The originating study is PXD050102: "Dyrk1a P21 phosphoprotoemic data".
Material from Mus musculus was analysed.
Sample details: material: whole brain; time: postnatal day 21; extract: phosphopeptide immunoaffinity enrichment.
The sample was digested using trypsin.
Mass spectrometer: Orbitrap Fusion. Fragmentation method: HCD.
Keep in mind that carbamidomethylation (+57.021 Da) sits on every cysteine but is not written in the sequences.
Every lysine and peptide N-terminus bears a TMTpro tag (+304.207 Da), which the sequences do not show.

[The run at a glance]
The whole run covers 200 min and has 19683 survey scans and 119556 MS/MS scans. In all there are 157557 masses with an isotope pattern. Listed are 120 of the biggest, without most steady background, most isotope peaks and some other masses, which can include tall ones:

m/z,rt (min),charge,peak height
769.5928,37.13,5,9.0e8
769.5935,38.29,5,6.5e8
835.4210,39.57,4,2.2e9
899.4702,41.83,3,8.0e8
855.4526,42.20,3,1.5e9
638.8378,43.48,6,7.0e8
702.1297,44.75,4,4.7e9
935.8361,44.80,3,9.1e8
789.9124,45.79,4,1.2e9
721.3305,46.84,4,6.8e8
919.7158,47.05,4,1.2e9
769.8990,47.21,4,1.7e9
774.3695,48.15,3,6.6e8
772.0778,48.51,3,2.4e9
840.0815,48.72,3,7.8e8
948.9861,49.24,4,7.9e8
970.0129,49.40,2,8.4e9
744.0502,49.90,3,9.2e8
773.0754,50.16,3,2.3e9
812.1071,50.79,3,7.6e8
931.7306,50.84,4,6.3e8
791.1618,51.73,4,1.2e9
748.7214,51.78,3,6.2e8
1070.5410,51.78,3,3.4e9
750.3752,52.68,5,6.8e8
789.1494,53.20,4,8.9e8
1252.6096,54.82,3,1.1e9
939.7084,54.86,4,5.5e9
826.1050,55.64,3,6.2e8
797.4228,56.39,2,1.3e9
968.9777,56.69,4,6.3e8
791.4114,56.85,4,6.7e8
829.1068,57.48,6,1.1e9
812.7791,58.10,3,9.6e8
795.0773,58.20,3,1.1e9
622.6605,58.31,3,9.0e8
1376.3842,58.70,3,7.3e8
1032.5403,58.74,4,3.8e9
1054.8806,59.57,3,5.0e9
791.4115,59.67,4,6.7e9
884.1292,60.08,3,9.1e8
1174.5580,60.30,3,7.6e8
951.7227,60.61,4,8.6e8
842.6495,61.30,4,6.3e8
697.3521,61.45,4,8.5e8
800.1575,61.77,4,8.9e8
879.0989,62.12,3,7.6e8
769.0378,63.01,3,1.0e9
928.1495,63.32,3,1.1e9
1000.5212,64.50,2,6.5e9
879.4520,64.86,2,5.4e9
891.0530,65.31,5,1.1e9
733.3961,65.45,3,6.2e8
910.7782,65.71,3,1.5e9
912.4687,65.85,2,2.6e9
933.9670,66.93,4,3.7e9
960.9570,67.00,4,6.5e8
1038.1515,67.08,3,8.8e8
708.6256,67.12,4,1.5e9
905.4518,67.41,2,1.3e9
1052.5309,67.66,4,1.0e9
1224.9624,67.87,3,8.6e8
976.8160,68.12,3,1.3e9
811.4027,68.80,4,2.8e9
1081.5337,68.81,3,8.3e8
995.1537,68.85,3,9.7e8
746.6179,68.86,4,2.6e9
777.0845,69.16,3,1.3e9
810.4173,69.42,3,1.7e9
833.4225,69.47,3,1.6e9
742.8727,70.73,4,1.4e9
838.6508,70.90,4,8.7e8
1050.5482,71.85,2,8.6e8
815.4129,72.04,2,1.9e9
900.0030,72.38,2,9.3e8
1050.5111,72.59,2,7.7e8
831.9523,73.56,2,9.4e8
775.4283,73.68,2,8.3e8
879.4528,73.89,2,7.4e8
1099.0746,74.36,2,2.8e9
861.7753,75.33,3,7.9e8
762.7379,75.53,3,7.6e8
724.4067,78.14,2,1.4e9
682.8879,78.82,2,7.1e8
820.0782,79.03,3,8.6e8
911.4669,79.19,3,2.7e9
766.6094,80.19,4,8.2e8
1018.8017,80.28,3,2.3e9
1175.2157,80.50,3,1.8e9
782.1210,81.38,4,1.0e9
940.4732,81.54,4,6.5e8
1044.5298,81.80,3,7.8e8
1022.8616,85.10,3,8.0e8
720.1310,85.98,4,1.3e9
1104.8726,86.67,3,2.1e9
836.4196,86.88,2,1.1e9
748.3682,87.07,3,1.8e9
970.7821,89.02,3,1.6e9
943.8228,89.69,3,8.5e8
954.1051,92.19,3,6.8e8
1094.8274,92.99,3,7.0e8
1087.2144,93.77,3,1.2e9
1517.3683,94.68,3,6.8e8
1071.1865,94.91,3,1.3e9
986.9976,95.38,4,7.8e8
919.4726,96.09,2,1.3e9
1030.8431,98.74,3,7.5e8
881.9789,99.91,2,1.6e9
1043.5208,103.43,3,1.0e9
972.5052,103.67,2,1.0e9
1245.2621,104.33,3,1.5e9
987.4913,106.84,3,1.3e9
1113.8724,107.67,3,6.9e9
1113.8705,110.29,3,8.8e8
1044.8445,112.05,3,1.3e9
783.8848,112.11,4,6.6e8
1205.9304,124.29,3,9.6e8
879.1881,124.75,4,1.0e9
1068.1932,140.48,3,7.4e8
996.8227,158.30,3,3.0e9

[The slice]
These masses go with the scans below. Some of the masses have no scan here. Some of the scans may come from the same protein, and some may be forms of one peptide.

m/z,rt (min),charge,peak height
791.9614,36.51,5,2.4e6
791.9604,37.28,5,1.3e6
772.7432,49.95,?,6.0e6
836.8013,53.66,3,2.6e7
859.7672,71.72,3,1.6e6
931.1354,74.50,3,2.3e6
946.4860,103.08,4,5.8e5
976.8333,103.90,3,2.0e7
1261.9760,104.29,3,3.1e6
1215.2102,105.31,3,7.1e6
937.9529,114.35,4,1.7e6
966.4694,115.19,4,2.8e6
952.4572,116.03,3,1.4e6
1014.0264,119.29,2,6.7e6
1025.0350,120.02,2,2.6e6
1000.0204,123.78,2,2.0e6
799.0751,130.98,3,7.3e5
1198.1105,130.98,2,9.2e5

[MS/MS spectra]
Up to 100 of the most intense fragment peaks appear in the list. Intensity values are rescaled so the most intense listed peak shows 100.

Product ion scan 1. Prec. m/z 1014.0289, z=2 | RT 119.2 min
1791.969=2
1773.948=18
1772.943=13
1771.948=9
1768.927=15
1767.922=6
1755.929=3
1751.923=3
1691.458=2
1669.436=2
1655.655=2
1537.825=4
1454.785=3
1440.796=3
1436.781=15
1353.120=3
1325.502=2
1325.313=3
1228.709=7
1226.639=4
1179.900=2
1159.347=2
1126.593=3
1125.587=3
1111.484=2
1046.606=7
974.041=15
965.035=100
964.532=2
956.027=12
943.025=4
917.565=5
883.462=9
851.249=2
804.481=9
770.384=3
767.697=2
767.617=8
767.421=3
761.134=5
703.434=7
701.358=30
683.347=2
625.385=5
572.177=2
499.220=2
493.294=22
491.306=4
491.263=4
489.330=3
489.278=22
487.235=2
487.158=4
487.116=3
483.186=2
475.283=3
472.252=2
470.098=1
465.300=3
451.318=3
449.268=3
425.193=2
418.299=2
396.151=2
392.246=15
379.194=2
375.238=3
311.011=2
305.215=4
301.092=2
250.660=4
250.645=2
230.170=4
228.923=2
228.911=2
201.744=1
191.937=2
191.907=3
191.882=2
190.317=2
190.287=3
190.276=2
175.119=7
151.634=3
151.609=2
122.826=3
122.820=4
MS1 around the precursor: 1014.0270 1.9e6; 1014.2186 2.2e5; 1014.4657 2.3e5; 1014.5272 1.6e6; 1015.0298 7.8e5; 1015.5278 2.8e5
Best match: STPLTLEIS(ph)PDNSLR (very strong)
Annotated peaks: 175.119 y1 | 375.238 y3 | 489.278 y4 | 701.358 y6 | 392.246 b1 | 493.294 b2 | 703.434 b4 | 804.481 b5 | 917.565 b6 | 1046.606 b7 | 472.252 y4-NH3 | 683.347 y6-H2O | 770.384 y7-H3PO4 | 883.462 y8-H3PO4 | 1125.587 y10-H3PO4 | 1226.639 y11-H3PO4 | 1436.781 y13-H3PO4 | 1537.825 y14-H3PO4 | 475.283 b2-H2O | 1228.709 b9-H3PO4 | 1440.796 b11-H3PO4 | 465.300 a2 | 965.035 parent-H3PO4++ | 305.215 intact tag | 1126.593 y10-H3PO4 iso1

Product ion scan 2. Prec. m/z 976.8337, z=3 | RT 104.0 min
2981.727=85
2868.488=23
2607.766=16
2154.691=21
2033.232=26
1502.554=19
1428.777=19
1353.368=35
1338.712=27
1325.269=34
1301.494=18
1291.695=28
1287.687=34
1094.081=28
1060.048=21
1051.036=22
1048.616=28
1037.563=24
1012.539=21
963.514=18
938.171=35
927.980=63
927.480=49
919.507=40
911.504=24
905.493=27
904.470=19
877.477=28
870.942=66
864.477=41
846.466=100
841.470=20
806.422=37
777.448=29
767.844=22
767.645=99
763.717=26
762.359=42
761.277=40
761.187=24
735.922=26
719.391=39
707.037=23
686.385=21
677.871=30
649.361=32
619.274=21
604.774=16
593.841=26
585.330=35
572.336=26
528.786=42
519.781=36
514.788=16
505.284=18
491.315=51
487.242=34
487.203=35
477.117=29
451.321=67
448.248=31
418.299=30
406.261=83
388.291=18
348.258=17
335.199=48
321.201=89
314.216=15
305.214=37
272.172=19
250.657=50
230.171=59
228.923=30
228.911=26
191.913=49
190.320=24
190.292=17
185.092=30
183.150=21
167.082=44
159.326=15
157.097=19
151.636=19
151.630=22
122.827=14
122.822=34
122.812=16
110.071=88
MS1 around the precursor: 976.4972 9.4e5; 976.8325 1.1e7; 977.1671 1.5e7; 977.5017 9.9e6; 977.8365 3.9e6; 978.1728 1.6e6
Best match: EGLDISHLQGQEELLSS(ph)QEK (strong); EGLDISHLQGQEELLS(ph)SQEK (very weak)
The fragments leave the site open.
Annotated peaks for the leading candidate: 451.321 y1 | 719.391 b4 | 919.507 b6 | 528.786 b7++ | 585.330 b8++ | 649.361 b9++ | 677.871 b10++ | 806.422 b12++ | 870.942 b13++ | 927.480 b14++ | 777.448 y4-H3PO4 | 864.477 y5-H3PO4 | 519.781 b7-H2O++ | 406.261 a1 | 110.071 imm. H | 305.214 intact tag | 927.980 b14++ iso1

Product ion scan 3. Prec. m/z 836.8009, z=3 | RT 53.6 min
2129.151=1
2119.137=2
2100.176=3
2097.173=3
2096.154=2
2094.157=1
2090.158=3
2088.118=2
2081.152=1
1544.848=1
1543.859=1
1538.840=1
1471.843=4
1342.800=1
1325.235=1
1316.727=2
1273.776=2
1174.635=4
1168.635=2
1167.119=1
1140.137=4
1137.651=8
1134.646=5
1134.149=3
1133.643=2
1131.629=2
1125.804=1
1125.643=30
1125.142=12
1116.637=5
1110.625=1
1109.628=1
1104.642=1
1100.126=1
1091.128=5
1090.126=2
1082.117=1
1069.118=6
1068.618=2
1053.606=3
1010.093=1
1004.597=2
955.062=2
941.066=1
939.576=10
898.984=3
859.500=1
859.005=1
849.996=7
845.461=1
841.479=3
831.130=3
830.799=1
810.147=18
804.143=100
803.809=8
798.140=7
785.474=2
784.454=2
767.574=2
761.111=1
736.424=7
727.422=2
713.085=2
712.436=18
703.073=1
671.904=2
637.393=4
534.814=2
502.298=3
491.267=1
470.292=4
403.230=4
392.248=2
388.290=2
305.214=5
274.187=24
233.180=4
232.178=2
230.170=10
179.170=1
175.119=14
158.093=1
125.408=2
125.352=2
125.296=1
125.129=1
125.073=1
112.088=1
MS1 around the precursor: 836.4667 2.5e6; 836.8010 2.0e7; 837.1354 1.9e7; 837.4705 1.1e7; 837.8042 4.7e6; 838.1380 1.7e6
Best match: unassigned

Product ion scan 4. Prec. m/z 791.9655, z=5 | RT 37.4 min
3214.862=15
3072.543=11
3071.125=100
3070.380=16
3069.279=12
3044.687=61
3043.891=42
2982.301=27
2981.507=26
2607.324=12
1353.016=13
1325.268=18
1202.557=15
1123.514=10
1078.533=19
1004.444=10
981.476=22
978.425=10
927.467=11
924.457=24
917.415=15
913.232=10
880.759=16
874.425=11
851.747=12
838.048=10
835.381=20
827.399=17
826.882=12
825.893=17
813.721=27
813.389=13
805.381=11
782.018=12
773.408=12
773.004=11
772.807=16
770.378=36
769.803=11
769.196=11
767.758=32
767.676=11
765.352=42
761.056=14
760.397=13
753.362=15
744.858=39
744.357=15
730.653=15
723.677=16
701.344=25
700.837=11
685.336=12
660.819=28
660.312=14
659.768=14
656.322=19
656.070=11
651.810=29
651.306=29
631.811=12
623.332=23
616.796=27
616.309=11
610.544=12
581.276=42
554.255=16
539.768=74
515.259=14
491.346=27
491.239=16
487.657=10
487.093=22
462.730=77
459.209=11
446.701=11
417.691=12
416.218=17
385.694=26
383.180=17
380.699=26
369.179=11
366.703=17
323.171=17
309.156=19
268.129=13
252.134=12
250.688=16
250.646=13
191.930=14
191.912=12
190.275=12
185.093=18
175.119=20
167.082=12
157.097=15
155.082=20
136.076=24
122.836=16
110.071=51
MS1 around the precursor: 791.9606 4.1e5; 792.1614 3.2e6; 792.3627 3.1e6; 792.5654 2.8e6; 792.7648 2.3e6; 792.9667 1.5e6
Best match: SGSSHASQDASVSYPQHHVGNLSPTSTS(ph)PNSYER (weak); SGSSHASQDASVSY(ph)PQHHVGNLSPTSTSPNSYER (very weak); SGSSHASQDAS(ph)VSYPQHHVGNLSPTSTSPNSYER (very weak)
The fragments leave the site open.
Annotated peaks for the leading candidate: 175.119 y1 | 554.255 y4 | 765.352 y6 | 383.180 y6++ | 659.768 y11++ | 623.332 b4 | 760.397 b5 | 380.699 b5++ | 416.218 b6++ | 581.276 b9++ | 616.796 b10++ | 660.312 b11++ | 753.362 b13++ | 813.389 b21+++ | 417.691 y7-H3PO4++ | 651.306 b11-H2O++ | 700.837 b12-H2O++ | 744.357 b13-H2O++ | 825.893 b14-H2O++ | 656.322 internal-PQHHVG | 110.071 imm. H | 136.076 imm. Y | 651.810 b11-H2O++ iso1 | 813.721 b21+++ iso1

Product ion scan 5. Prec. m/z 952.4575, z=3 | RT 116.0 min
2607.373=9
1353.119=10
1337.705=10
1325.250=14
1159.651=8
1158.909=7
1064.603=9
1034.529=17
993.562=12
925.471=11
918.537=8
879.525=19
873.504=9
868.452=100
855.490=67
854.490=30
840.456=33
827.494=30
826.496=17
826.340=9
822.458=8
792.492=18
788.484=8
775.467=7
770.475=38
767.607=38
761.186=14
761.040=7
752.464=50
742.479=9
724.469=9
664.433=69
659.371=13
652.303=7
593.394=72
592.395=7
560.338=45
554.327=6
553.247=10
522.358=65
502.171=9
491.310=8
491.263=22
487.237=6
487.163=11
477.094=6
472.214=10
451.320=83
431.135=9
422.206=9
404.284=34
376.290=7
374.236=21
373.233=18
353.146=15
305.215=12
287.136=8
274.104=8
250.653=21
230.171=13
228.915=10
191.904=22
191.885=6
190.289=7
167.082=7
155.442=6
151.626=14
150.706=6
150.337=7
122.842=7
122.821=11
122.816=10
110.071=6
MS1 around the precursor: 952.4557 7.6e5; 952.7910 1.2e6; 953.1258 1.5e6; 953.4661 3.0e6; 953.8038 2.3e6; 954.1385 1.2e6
Best match: VSS(ph)PLPS(ph)PSAMSDAANSQAAAK (strong)
Annotated peaks: 451.320 y1 | 522.358 y2 | 593.394 y3 | 664.433 y4 | 792.492 y5 | 879.525 y6 | 993.562 y7 | 1064.603 y8 | 1337.705 y11 | 404.284 b1 | 868.452 b5 | 775.467 y5-NH3 | 560.338 b3-H3PO4 | 770.475 b5-H3PO4 | 1034.529 b7-H3PO4 | 376.290 a1 | 840.456 a5 | 274.104 internal-SDA | 287.136 internal-SQA | 305.215 intact tag

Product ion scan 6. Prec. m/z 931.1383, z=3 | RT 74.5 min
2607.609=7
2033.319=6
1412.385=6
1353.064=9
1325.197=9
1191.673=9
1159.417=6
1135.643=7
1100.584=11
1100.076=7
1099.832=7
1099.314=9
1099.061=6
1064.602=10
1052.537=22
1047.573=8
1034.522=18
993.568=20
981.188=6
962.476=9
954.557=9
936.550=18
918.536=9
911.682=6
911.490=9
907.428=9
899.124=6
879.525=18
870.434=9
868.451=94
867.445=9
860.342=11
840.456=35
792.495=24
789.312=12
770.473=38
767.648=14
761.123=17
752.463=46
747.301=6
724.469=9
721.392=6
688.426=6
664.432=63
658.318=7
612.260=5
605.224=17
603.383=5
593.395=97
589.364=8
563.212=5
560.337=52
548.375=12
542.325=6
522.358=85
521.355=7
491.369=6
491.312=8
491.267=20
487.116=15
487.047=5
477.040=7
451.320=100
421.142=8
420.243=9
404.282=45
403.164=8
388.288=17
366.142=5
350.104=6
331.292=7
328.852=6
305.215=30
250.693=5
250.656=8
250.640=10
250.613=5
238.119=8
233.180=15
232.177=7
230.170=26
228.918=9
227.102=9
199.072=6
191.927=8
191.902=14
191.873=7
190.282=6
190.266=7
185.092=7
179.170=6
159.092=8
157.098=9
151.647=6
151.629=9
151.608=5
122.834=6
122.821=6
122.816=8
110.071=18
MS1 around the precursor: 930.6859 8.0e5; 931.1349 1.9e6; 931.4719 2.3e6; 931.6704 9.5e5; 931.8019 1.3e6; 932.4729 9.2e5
Relative to scan 5, the neutral mass is about 63.96 Da lighter. The peaks in common include that scan's y1, y2, y3, y4, y5, y6, y7 and y8.
Best match: VSS(ph)PLPSPSAM(ox)SDAANSQAAAK (very strong)
Annotated peaks: 451.320 y1 | 522.358 y2 | 593.395 y3 | 664.432 y4 | 792.495 y5 | 879.525 y6 | 993.568 y7 | 1064.602 y8 | 1135.643 y9 | 870.434 y15++ | 962.476 y17++ | 404.282 b1 | 491.312 b2 | 658.318 b3 | 868.451 b5 | 1052.537 b7 | 1047.573 y8-NH3 | 560.337 b3-H3PO4 | 770.473 b5-H3PO4 | 954.557 b7-H3PO4 | 1034.522 b7-H2O | 840.456 a5 | 157.098 internal-PS-CO | 185.092 internal-PS | 350.104 internal-M(ox)SD | 403.164 internal-PSAM(ox) | 421.142 internal-AM(ox)SD | 605.224 internal-PSAM(ox)SD | 305.215 intact tag

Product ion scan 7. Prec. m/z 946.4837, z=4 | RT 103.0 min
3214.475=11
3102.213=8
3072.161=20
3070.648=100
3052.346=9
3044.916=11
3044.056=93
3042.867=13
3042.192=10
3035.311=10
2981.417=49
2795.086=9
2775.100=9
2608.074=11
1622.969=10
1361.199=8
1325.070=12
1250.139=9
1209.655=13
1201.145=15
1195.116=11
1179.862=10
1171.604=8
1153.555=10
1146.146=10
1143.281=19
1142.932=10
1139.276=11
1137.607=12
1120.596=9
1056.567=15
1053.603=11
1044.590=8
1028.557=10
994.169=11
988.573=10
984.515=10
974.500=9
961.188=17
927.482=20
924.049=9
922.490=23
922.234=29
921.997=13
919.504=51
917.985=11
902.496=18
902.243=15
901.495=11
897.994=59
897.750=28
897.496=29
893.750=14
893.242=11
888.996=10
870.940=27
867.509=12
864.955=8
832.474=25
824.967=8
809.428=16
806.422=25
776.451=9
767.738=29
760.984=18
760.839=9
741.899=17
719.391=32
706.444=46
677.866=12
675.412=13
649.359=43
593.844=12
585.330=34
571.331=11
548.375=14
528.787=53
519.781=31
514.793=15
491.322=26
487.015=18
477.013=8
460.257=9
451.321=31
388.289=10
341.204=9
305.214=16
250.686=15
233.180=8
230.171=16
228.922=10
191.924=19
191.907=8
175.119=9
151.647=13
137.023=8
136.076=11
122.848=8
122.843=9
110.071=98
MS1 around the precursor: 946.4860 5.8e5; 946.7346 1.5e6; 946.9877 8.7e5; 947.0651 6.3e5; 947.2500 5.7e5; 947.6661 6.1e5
Against scan 2, this peptide measures about 854.43 Da heavier. The peaks in common include scan 2's b7++, b8++, b9++, b10++, b12++, b13++, b14++ and y1.
Best match: EGLDISHLQGQEELLS(ph)SQEKS(ph)PGTK (weak); EGLDISHLQGQEELLS(ph)S(ph)QEKSPGTK (very weak); EGLDISHLQGQEELLSS(ph)QEKS(ph)PGTK (very weak)
The fragments leave the site open.
Annotated peaks for the leading candidate: 451.321 y1 | 706.444 y4 | 719.391 b4 | 832.474 b5 | 919.504 b6 | 1056.567 b7 | 528.787 b7++ | 585.330 b8++ | 649.359 b9++ | 677.866 b10++ | 741.899 b11++ | 806.422 b12++ | 870.940 b13++ | 927.482 b14++ | 776.451 y9-H3PO4++ | 901.495 b6-H2O | 519.781 b7-H2O++ | 921.997 parent-H3PO4++++ | 110.071 imm. H | 305.214 intact tag

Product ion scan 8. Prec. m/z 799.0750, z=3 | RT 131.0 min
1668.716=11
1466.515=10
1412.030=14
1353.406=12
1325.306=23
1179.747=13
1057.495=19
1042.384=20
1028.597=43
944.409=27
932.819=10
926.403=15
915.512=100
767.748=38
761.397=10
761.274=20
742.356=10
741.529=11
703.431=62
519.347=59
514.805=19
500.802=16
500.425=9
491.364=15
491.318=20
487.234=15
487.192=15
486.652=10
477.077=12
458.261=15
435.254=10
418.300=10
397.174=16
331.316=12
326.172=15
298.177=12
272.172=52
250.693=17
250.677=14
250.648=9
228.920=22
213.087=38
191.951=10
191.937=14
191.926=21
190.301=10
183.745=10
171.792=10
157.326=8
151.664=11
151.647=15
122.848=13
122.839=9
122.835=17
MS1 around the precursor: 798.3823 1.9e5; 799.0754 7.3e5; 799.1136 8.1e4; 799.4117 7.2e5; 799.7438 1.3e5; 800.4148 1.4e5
Best match: LTPSPDIIVLSDNEASS(ph)PR (strong); LTPSPDIIVLSDNEAS(ph)SPR (very weak)
The fragments leave the site open.
Annotated peaks for the leading candidate: 272.172 y2 | 1042.384 y9 | 418.300 b1 | 519.347 b2 | 703.431 b4 | 915.512 b6 | 1028.597 b7 | 742.356 y7-H3PO4 | 944.409 y9-H3PO4 | 1057.495 y10-H3PO4 | 326.172 internal-PDI | 397.174 internal-PSPD

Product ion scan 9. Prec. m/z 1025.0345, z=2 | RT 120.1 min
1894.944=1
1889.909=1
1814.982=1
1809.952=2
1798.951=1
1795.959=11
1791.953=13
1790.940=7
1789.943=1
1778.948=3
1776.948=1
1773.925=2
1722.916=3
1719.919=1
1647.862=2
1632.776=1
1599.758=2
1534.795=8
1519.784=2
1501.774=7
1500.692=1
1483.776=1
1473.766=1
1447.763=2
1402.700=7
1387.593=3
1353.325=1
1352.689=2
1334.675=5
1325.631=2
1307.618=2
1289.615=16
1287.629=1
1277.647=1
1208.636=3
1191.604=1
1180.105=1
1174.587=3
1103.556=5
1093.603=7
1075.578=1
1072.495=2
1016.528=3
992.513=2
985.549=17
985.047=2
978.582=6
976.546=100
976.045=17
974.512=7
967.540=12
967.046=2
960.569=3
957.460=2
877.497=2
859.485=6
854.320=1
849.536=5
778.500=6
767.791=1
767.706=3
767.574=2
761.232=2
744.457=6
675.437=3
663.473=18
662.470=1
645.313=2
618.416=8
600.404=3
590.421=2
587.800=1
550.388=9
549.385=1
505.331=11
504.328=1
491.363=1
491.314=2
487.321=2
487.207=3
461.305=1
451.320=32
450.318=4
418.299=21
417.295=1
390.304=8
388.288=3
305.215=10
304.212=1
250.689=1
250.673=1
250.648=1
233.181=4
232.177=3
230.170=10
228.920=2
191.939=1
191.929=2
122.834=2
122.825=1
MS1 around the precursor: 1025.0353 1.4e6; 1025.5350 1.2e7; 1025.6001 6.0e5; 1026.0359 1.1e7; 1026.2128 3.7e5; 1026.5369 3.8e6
Best match: not identified

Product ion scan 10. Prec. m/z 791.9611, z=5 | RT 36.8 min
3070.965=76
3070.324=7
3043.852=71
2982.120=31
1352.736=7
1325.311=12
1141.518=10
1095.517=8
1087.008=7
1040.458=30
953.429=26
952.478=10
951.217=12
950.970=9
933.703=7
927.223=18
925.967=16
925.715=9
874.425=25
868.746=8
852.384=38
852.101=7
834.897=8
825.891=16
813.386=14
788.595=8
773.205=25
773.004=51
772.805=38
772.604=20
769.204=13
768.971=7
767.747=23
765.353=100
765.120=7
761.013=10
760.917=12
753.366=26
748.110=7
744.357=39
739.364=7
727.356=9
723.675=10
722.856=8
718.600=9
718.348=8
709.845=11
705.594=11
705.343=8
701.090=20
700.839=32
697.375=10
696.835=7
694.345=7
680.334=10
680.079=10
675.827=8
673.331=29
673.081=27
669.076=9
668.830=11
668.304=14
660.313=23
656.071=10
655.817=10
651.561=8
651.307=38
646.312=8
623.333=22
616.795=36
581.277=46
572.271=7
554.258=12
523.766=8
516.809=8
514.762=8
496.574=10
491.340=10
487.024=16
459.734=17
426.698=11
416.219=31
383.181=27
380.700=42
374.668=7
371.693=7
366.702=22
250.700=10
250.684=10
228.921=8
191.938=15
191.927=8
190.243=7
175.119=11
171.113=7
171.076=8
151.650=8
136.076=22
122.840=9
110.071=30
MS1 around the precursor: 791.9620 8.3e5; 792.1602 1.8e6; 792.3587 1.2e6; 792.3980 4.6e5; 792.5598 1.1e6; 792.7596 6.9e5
Best match: SGSSHASQDASVSYPQHHVGNLS(ph)PTSTSPNSYER (moderate); SGSSHASQDASVSY(ph)PQHHVGNLSPTSTSPNSYER (very weak); SGSSHASQDASVS(ph)YPQHHVGNLSPTSTSPNSYER (very weak)
The fragments leave the site open.
Annotated peaks for the leading candidate: 175.119 y1 | 554.258 y4 | 668.304 y5 | 765.353 y6 | 383.181 y6++ | 852.384 y7 | 426.698 y7++ | 953.429 y8 | 1040.458 y9 | 1141.518 y10 | 623.333 b4 | 380.700 b5++ | 416.219 b6++ | 459.734 b7++ | 523.766 b8++ | 581.277 b9++ | 616.795 b10++ | 660.313 b11++ | 709.845 b12++ | 753.366 b13++ | 834.897 b14++ | 813.386 b21+++ | 374.668 y6-NH3++ | 1095.517 y20-H3PO4++ | 371.693 b5-H2O++ | 514.762 b8-H2O++ | 572.271 b9-H2O++ | 651.307 b11-H2O++ | 700.839 b12-H2O++ | 744.357 b13-H2O++ | 825.891 b14-H2O++ | 874.425 b15-H2O++ | 110.071 imm. H | 136.076 imm. Y

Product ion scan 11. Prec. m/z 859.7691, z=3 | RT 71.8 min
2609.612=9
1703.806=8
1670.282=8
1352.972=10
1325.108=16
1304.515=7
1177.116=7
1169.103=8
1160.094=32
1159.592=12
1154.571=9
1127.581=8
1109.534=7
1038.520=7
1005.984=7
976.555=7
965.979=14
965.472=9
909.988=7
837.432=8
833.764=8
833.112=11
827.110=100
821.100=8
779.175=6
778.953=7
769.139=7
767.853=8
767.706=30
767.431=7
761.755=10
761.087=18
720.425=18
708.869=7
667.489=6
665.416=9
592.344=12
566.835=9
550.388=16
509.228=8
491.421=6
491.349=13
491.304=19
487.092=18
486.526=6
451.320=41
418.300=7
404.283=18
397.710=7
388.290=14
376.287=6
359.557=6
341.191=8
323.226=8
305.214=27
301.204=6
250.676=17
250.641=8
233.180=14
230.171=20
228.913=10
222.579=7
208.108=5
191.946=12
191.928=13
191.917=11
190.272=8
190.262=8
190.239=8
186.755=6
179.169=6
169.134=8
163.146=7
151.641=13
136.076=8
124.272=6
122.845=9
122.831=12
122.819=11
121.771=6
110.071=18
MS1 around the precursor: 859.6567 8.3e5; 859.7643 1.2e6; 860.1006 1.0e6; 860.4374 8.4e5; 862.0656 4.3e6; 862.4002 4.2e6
Best match: VGMVET(ph)NSQDRPVDDVK (weak); VGMVETNS(ph)QDRPVDDVK (very weak)
The fragments leave the site open.
Annotated peaks for the leading candidate: 451.320 y1 | 550.388 y2 | 665.416 y3 | 976.555 y6 | 566.835 y7++ | 404.283 b1 | 592.344 b3 | 1038.520 y16-H3PO4++ | 965.472 b15-H3PO4++ | 376.287 a1 | 827.110 parent-H3PO4+++ | 305.214 intact tag | 965.979 b15-H3PO4++ iso1

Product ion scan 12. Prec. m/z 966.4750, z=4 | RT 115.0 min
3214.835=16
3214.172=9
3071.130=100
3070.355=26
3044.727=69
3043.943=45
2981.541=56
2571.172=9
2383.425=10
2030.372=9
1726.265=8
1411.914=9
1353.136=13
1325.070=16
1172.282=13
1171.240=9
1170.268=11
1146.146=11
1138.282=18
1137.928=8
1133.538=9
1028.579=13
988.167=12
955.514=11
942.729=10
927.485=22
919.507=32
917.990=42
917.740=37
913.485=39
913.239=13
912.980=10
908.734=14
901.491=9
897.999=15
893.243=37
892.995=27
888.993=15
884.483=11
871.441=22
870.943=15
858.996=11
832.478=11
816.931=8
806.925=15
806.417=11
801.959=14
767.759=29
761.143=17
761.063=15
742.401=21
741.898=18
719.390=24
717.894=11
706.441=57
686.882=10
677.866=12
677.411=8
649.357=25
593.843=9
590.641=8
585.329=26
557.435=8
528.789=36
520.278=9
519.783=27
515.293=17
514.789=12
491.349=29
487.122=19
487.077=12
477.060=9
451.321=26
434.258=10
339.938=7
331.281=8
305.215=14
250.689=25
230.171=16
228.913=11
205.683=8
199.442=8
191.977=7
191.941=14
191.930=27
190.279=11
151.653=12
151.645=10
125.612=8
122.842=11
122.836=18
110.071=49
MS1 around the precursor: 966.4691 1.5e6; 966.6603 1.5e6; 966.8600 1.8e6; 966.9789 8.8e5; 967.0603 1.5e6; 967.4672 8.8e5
Against scan 2, the neutral mass is about 934.39 Da heavier. Shared peaks include that scan's b7++, b8++, b9++, b10++, b12++, b13++, b14++ and y1.
Best match: EGLDISHLQGQEELLS(ph)S(ph)QEKS(ph)PGTK (strong)
Annotated peaks: 451.321 y1 | 706.441 y4 | 717.894 y7++ | 434.258 b1 | 719.390 b4 | 832.478 b5 | 919.507 b6 | 528.789 b7++ | 585.329 b8++ | 649.357 b9++ | 677.866 b10++ | 741.898 b11++ | 806.417 b12++ | 870.943 b13++ | 927.485 b14++ | 901.491 b6-H2O | 519.783 b7-H2O++ | 110.071 imm. H | 305.215 intact tag | 742.401 b11++ iso1 | 806.925 b12++ iso1 | 871.441 b13++ iso1

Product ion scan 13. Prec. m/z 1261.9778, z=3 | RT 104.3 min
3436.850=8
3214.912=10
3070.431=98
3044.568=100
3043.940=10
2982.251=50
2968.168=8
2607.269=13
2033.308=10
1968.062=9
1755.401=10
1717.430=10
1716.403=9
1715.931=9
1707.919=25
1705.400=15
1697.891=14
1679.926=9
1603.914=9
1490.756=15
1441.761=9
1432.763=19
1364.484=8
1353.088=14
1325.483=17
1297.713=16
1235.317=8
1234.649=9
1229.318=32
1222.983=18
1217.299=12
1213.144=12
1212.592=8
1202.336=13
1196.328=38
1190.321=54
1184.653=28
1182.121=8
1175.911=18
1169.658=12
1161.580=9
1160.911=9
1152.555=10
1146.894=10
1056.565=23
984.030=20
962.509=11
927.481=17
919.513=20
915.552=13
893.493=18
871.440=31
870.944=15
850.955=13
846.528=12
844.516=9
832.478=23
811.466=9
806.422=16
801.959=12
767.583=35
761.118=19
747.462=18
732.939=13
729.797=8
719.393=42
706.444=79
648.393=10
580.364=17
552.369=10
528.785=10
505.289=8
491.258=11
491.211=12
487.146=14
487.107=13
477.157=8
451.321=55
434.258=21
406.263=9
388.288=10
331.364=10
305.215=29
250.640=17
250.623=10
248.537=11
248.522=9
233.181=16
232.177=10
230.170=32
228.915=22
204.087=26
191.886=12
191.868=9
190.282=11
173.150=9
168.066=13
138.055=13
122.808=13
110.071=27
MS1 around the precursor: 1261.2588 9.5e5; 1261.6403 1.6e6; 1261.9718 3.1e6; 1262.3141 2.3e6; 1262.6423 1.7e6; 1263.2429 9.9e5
Best match: EGLDISHLQGQEELLSS(ph)QEKS(ph)PGTK picked at isotope +1 (moderate); EGLDISHLQGQEELLS(ph)SQEKS(ph)PGTK picked at isotope +1 (very weak)
The fragments leave the site open.
Annotated peaks for the leading candidate: 451.321 y1 | 552.369 y2 | 706.444 y4 | 434.258 b1 | 719.393 b4 | 832.478 b5 | 919.513 b6 | 1056.565 b7 | 528.785 b7++ | 1169.658 b8 | 1297.713 b9 | 806.422 b12++ | 870.944 b13++ | 927.481 b14++ | 984.030 b15++ | 732.939 y8-H3PO4++ | 406.263 a1 | 110.071 imm. H | 305.215 intact tag | 871.440 b13++ iso1

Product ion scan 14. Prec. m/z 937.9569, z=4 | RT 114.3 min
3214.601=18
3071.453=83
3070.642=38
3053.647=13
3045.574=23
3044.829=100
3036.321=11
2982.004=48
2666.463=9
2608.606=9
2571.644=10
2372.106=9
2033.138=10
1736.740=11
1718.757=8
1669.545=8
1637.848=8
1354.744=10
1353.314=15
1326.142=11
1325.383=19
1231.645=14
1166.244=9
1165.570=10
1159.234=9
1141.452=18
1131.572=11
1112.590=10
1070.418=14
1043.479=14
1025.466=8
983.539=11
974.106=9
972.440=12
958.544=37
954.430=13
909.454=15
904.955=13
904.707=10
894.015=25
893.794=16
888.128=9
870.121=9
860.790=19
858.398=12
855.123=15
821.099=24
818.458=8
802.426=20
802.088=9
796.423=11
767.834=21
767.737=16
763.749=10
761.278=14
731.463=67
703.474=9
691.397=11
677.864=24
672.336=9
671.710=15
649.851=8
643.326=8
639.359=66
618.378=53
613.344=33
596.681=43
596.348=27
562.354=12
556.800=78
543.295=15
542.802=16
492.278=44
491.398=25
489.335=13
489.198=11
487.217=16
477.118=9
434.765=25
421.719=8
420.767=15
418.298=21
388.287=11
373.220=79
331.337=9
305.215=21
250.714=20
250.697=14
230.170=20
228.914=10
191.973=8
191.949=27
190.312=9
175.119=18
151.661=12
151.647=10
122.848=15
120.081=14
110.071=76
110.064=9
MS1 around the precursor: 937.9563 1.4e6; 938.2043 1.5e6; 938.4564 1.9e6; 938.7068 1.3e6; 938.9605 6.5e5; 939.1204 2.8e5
Best match: LAELHDELEKEPFEDGFANGEEST(ph)PTR (moderate); LAELHDELEKEPFEDGFANGEES(ph)TPTR (very weak)
The fragments leave the site open.
Annotated peaks for the leading candidate: 175.119 y1 | 373.220 y3 | 1070.418 y9 | 1141.452 y10 | 418.298 b1 | 489.335 b2 | 618.378 b3 | 731.463 b4 | 434.765 b5++ | 492.278 b6++ | 1112.590 b7 | 556.800 b7++ | 613.344 b8++ | 677.864 b9++ | 894.015 b10++ | 596.348 b10+++ | 958.544 b11++ | 639.359 b11+++ | 671.710 b12+++ | 763.749 b14+++ | 802.088 b15+++ | 821.099 b16+++ | 870.121 b17+++ | 893.794 b18+++ | 543.295 y5-H3PO4 | 672.336 y6-H3PO4 | 858.398 y8-H3PO4 | 972.440 y9-H3PO4 | 1043.479 y10-H3PO4 | 489.198 internal-PFED | 562.354 internal-EK | 691.397 internal-EKE | 110.071 imm. H | 120.081 imm. F | 305.215 intact tag | 596.681 b10+++ iso1 | 802.426 b15+++ iso1

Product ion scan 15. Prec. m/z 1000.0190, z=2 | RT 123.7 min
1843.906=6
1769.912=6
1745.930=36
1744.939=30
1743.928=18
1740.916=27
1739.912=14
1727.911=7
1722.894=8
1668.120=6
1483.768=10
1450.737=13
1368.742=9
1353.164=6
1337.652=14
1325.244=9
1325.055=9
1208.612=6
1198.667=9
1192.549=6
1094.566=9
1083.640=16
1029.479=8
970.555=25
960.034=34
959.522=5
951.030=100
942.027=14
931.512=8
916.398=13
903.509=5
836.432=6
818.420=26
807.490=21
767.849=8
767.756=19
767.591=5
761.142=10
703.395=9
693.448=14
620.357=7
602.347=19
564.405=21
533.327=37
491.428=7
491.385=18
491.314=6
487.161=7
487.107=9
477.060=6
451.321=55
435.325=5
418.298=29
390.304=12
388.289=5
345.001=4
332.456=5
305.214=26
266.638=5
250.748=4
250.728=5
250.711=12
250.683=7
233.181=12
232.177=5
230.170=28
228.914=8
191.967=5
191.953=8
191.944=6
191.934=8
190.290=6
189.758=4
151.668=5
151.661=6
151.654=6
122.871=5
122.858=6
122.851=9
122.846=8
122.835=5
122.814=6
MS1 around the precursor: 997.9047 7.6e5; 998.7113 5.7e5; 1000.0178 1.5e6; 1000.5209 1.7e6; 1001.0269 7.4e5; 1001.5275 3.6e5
Best match: LDST(ph)DIYNELK (moderate); LDS(ph)TDIYNELK (very weak)
The fragments leave the site open.
Annotated peaks for the leading candidate: 451.321 y1 | 564.405 y2 | 693.448 y3 | 807.490 y4 | 970.555 y5 | 1083.640 y6 | 1198.667 y7 | 418.298 b1 | 533.327 b2 | 620.357 b3 | 916.398 b5 | 1029.479 b6 | 1192.549 b7 | 1368.742 y9-H3PO4 | 1483.768 y10-H3PO4 | 602.347 b3-H2O | 703.395 b4-H3PO4 | 818.420 b5-H3PO4 | 931.512 b6-H3PO4 | 1094.566 b7-H3PO4 | 1208.612 b8-H3PO4 | 1337.652 b9-H3PO4 | 1450.737 b10-H3PO4 | 390.304 a1 | 951.030 parent-H3PO4++ | 305.214 intact tag

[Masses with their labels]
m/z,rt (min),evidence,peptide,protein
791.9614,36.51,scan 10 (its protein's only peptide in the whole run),SGSSHASQDASVSYPQHHVGNLS(ph)PTSTSPNSYER (site uncertain),Rbm7 (rests on one peptide)
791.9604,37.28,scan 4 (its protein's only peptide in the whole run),SGSSHASQDASVSYPQHHVGNLSPTSTS(ph)PNSYER (uncertain),"Rbm7, if the peptide is right (rests on one peptide)"
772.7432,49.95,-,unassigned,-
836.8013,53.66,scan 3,unassigned,-
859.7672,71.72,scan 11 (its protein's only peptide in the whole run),VGMVET(ph)NSQDRPVDDVK (site uncertain),Ppil1 (rests on one peptide)
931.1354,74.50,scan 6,VSS(ph)PLPSPSAM(ox)SDAANSQAAAK,Gatad2b
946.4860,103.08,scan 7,EGLDISHLQGQEELLS(ph)SQEKS(ph)PGTK (site uncertain),Slc12a2
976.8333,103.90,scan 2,EGLDISHLQGQEELLSS(ph)QEK (site uncertain),Slc12a2
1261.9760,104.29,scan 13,EGLDISHLQGQEELLSS(ph)QEKS(ph)PGTK picked at isotope +1 (site uncertain),Slc12a2
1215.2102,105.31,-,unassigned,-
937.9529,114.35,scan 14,LAELHDELEKEPFEDGFANGEEST(ph)PTR (site uncertain),Slc12a2
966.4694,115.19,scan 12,EGLDISHLQGQEELLS(ph)S(ph)QEKS(ph)PGTK,Slc12a2
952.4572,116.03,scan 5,VSS(ph)PLPS(ph)PSAMSDAANSQAAAK,Gatad2b
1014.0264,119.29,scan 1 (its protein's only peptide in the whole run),STPLTLEIS(ph)PDNSLR,Pdzrn3 (rests on one peptide)
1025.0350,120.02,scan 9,unassigned,-
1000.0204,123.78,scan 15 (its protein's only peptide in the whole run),LDST(ph)DIYNELK (site uncertain),Tpp2 (rests on one peptide)
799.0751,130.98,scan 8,LTPSPDIIVLSDNEASS(ph)PR (site uncertain),Gatad2b
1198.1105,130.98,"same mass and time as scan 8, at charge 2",LTPSPDIIVLSDNEASS(ph)PR (site uncertain),Gatad2b

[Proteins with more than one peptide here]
- Scans 2, 7, 12, 13 and 14: 3 peptides of Solute carrier family 12 member 2 (Slc12a2, P55012). These scans cover residues 236-262 and 917-941 of its 1205 residues.
- Scans 5, 6 and 8: 2 peptides of Transcriptional repressor p66-beta (Gatad2b, Q8VHR5). These scans cover residues 120-138 and 333-354 of its 594 residues.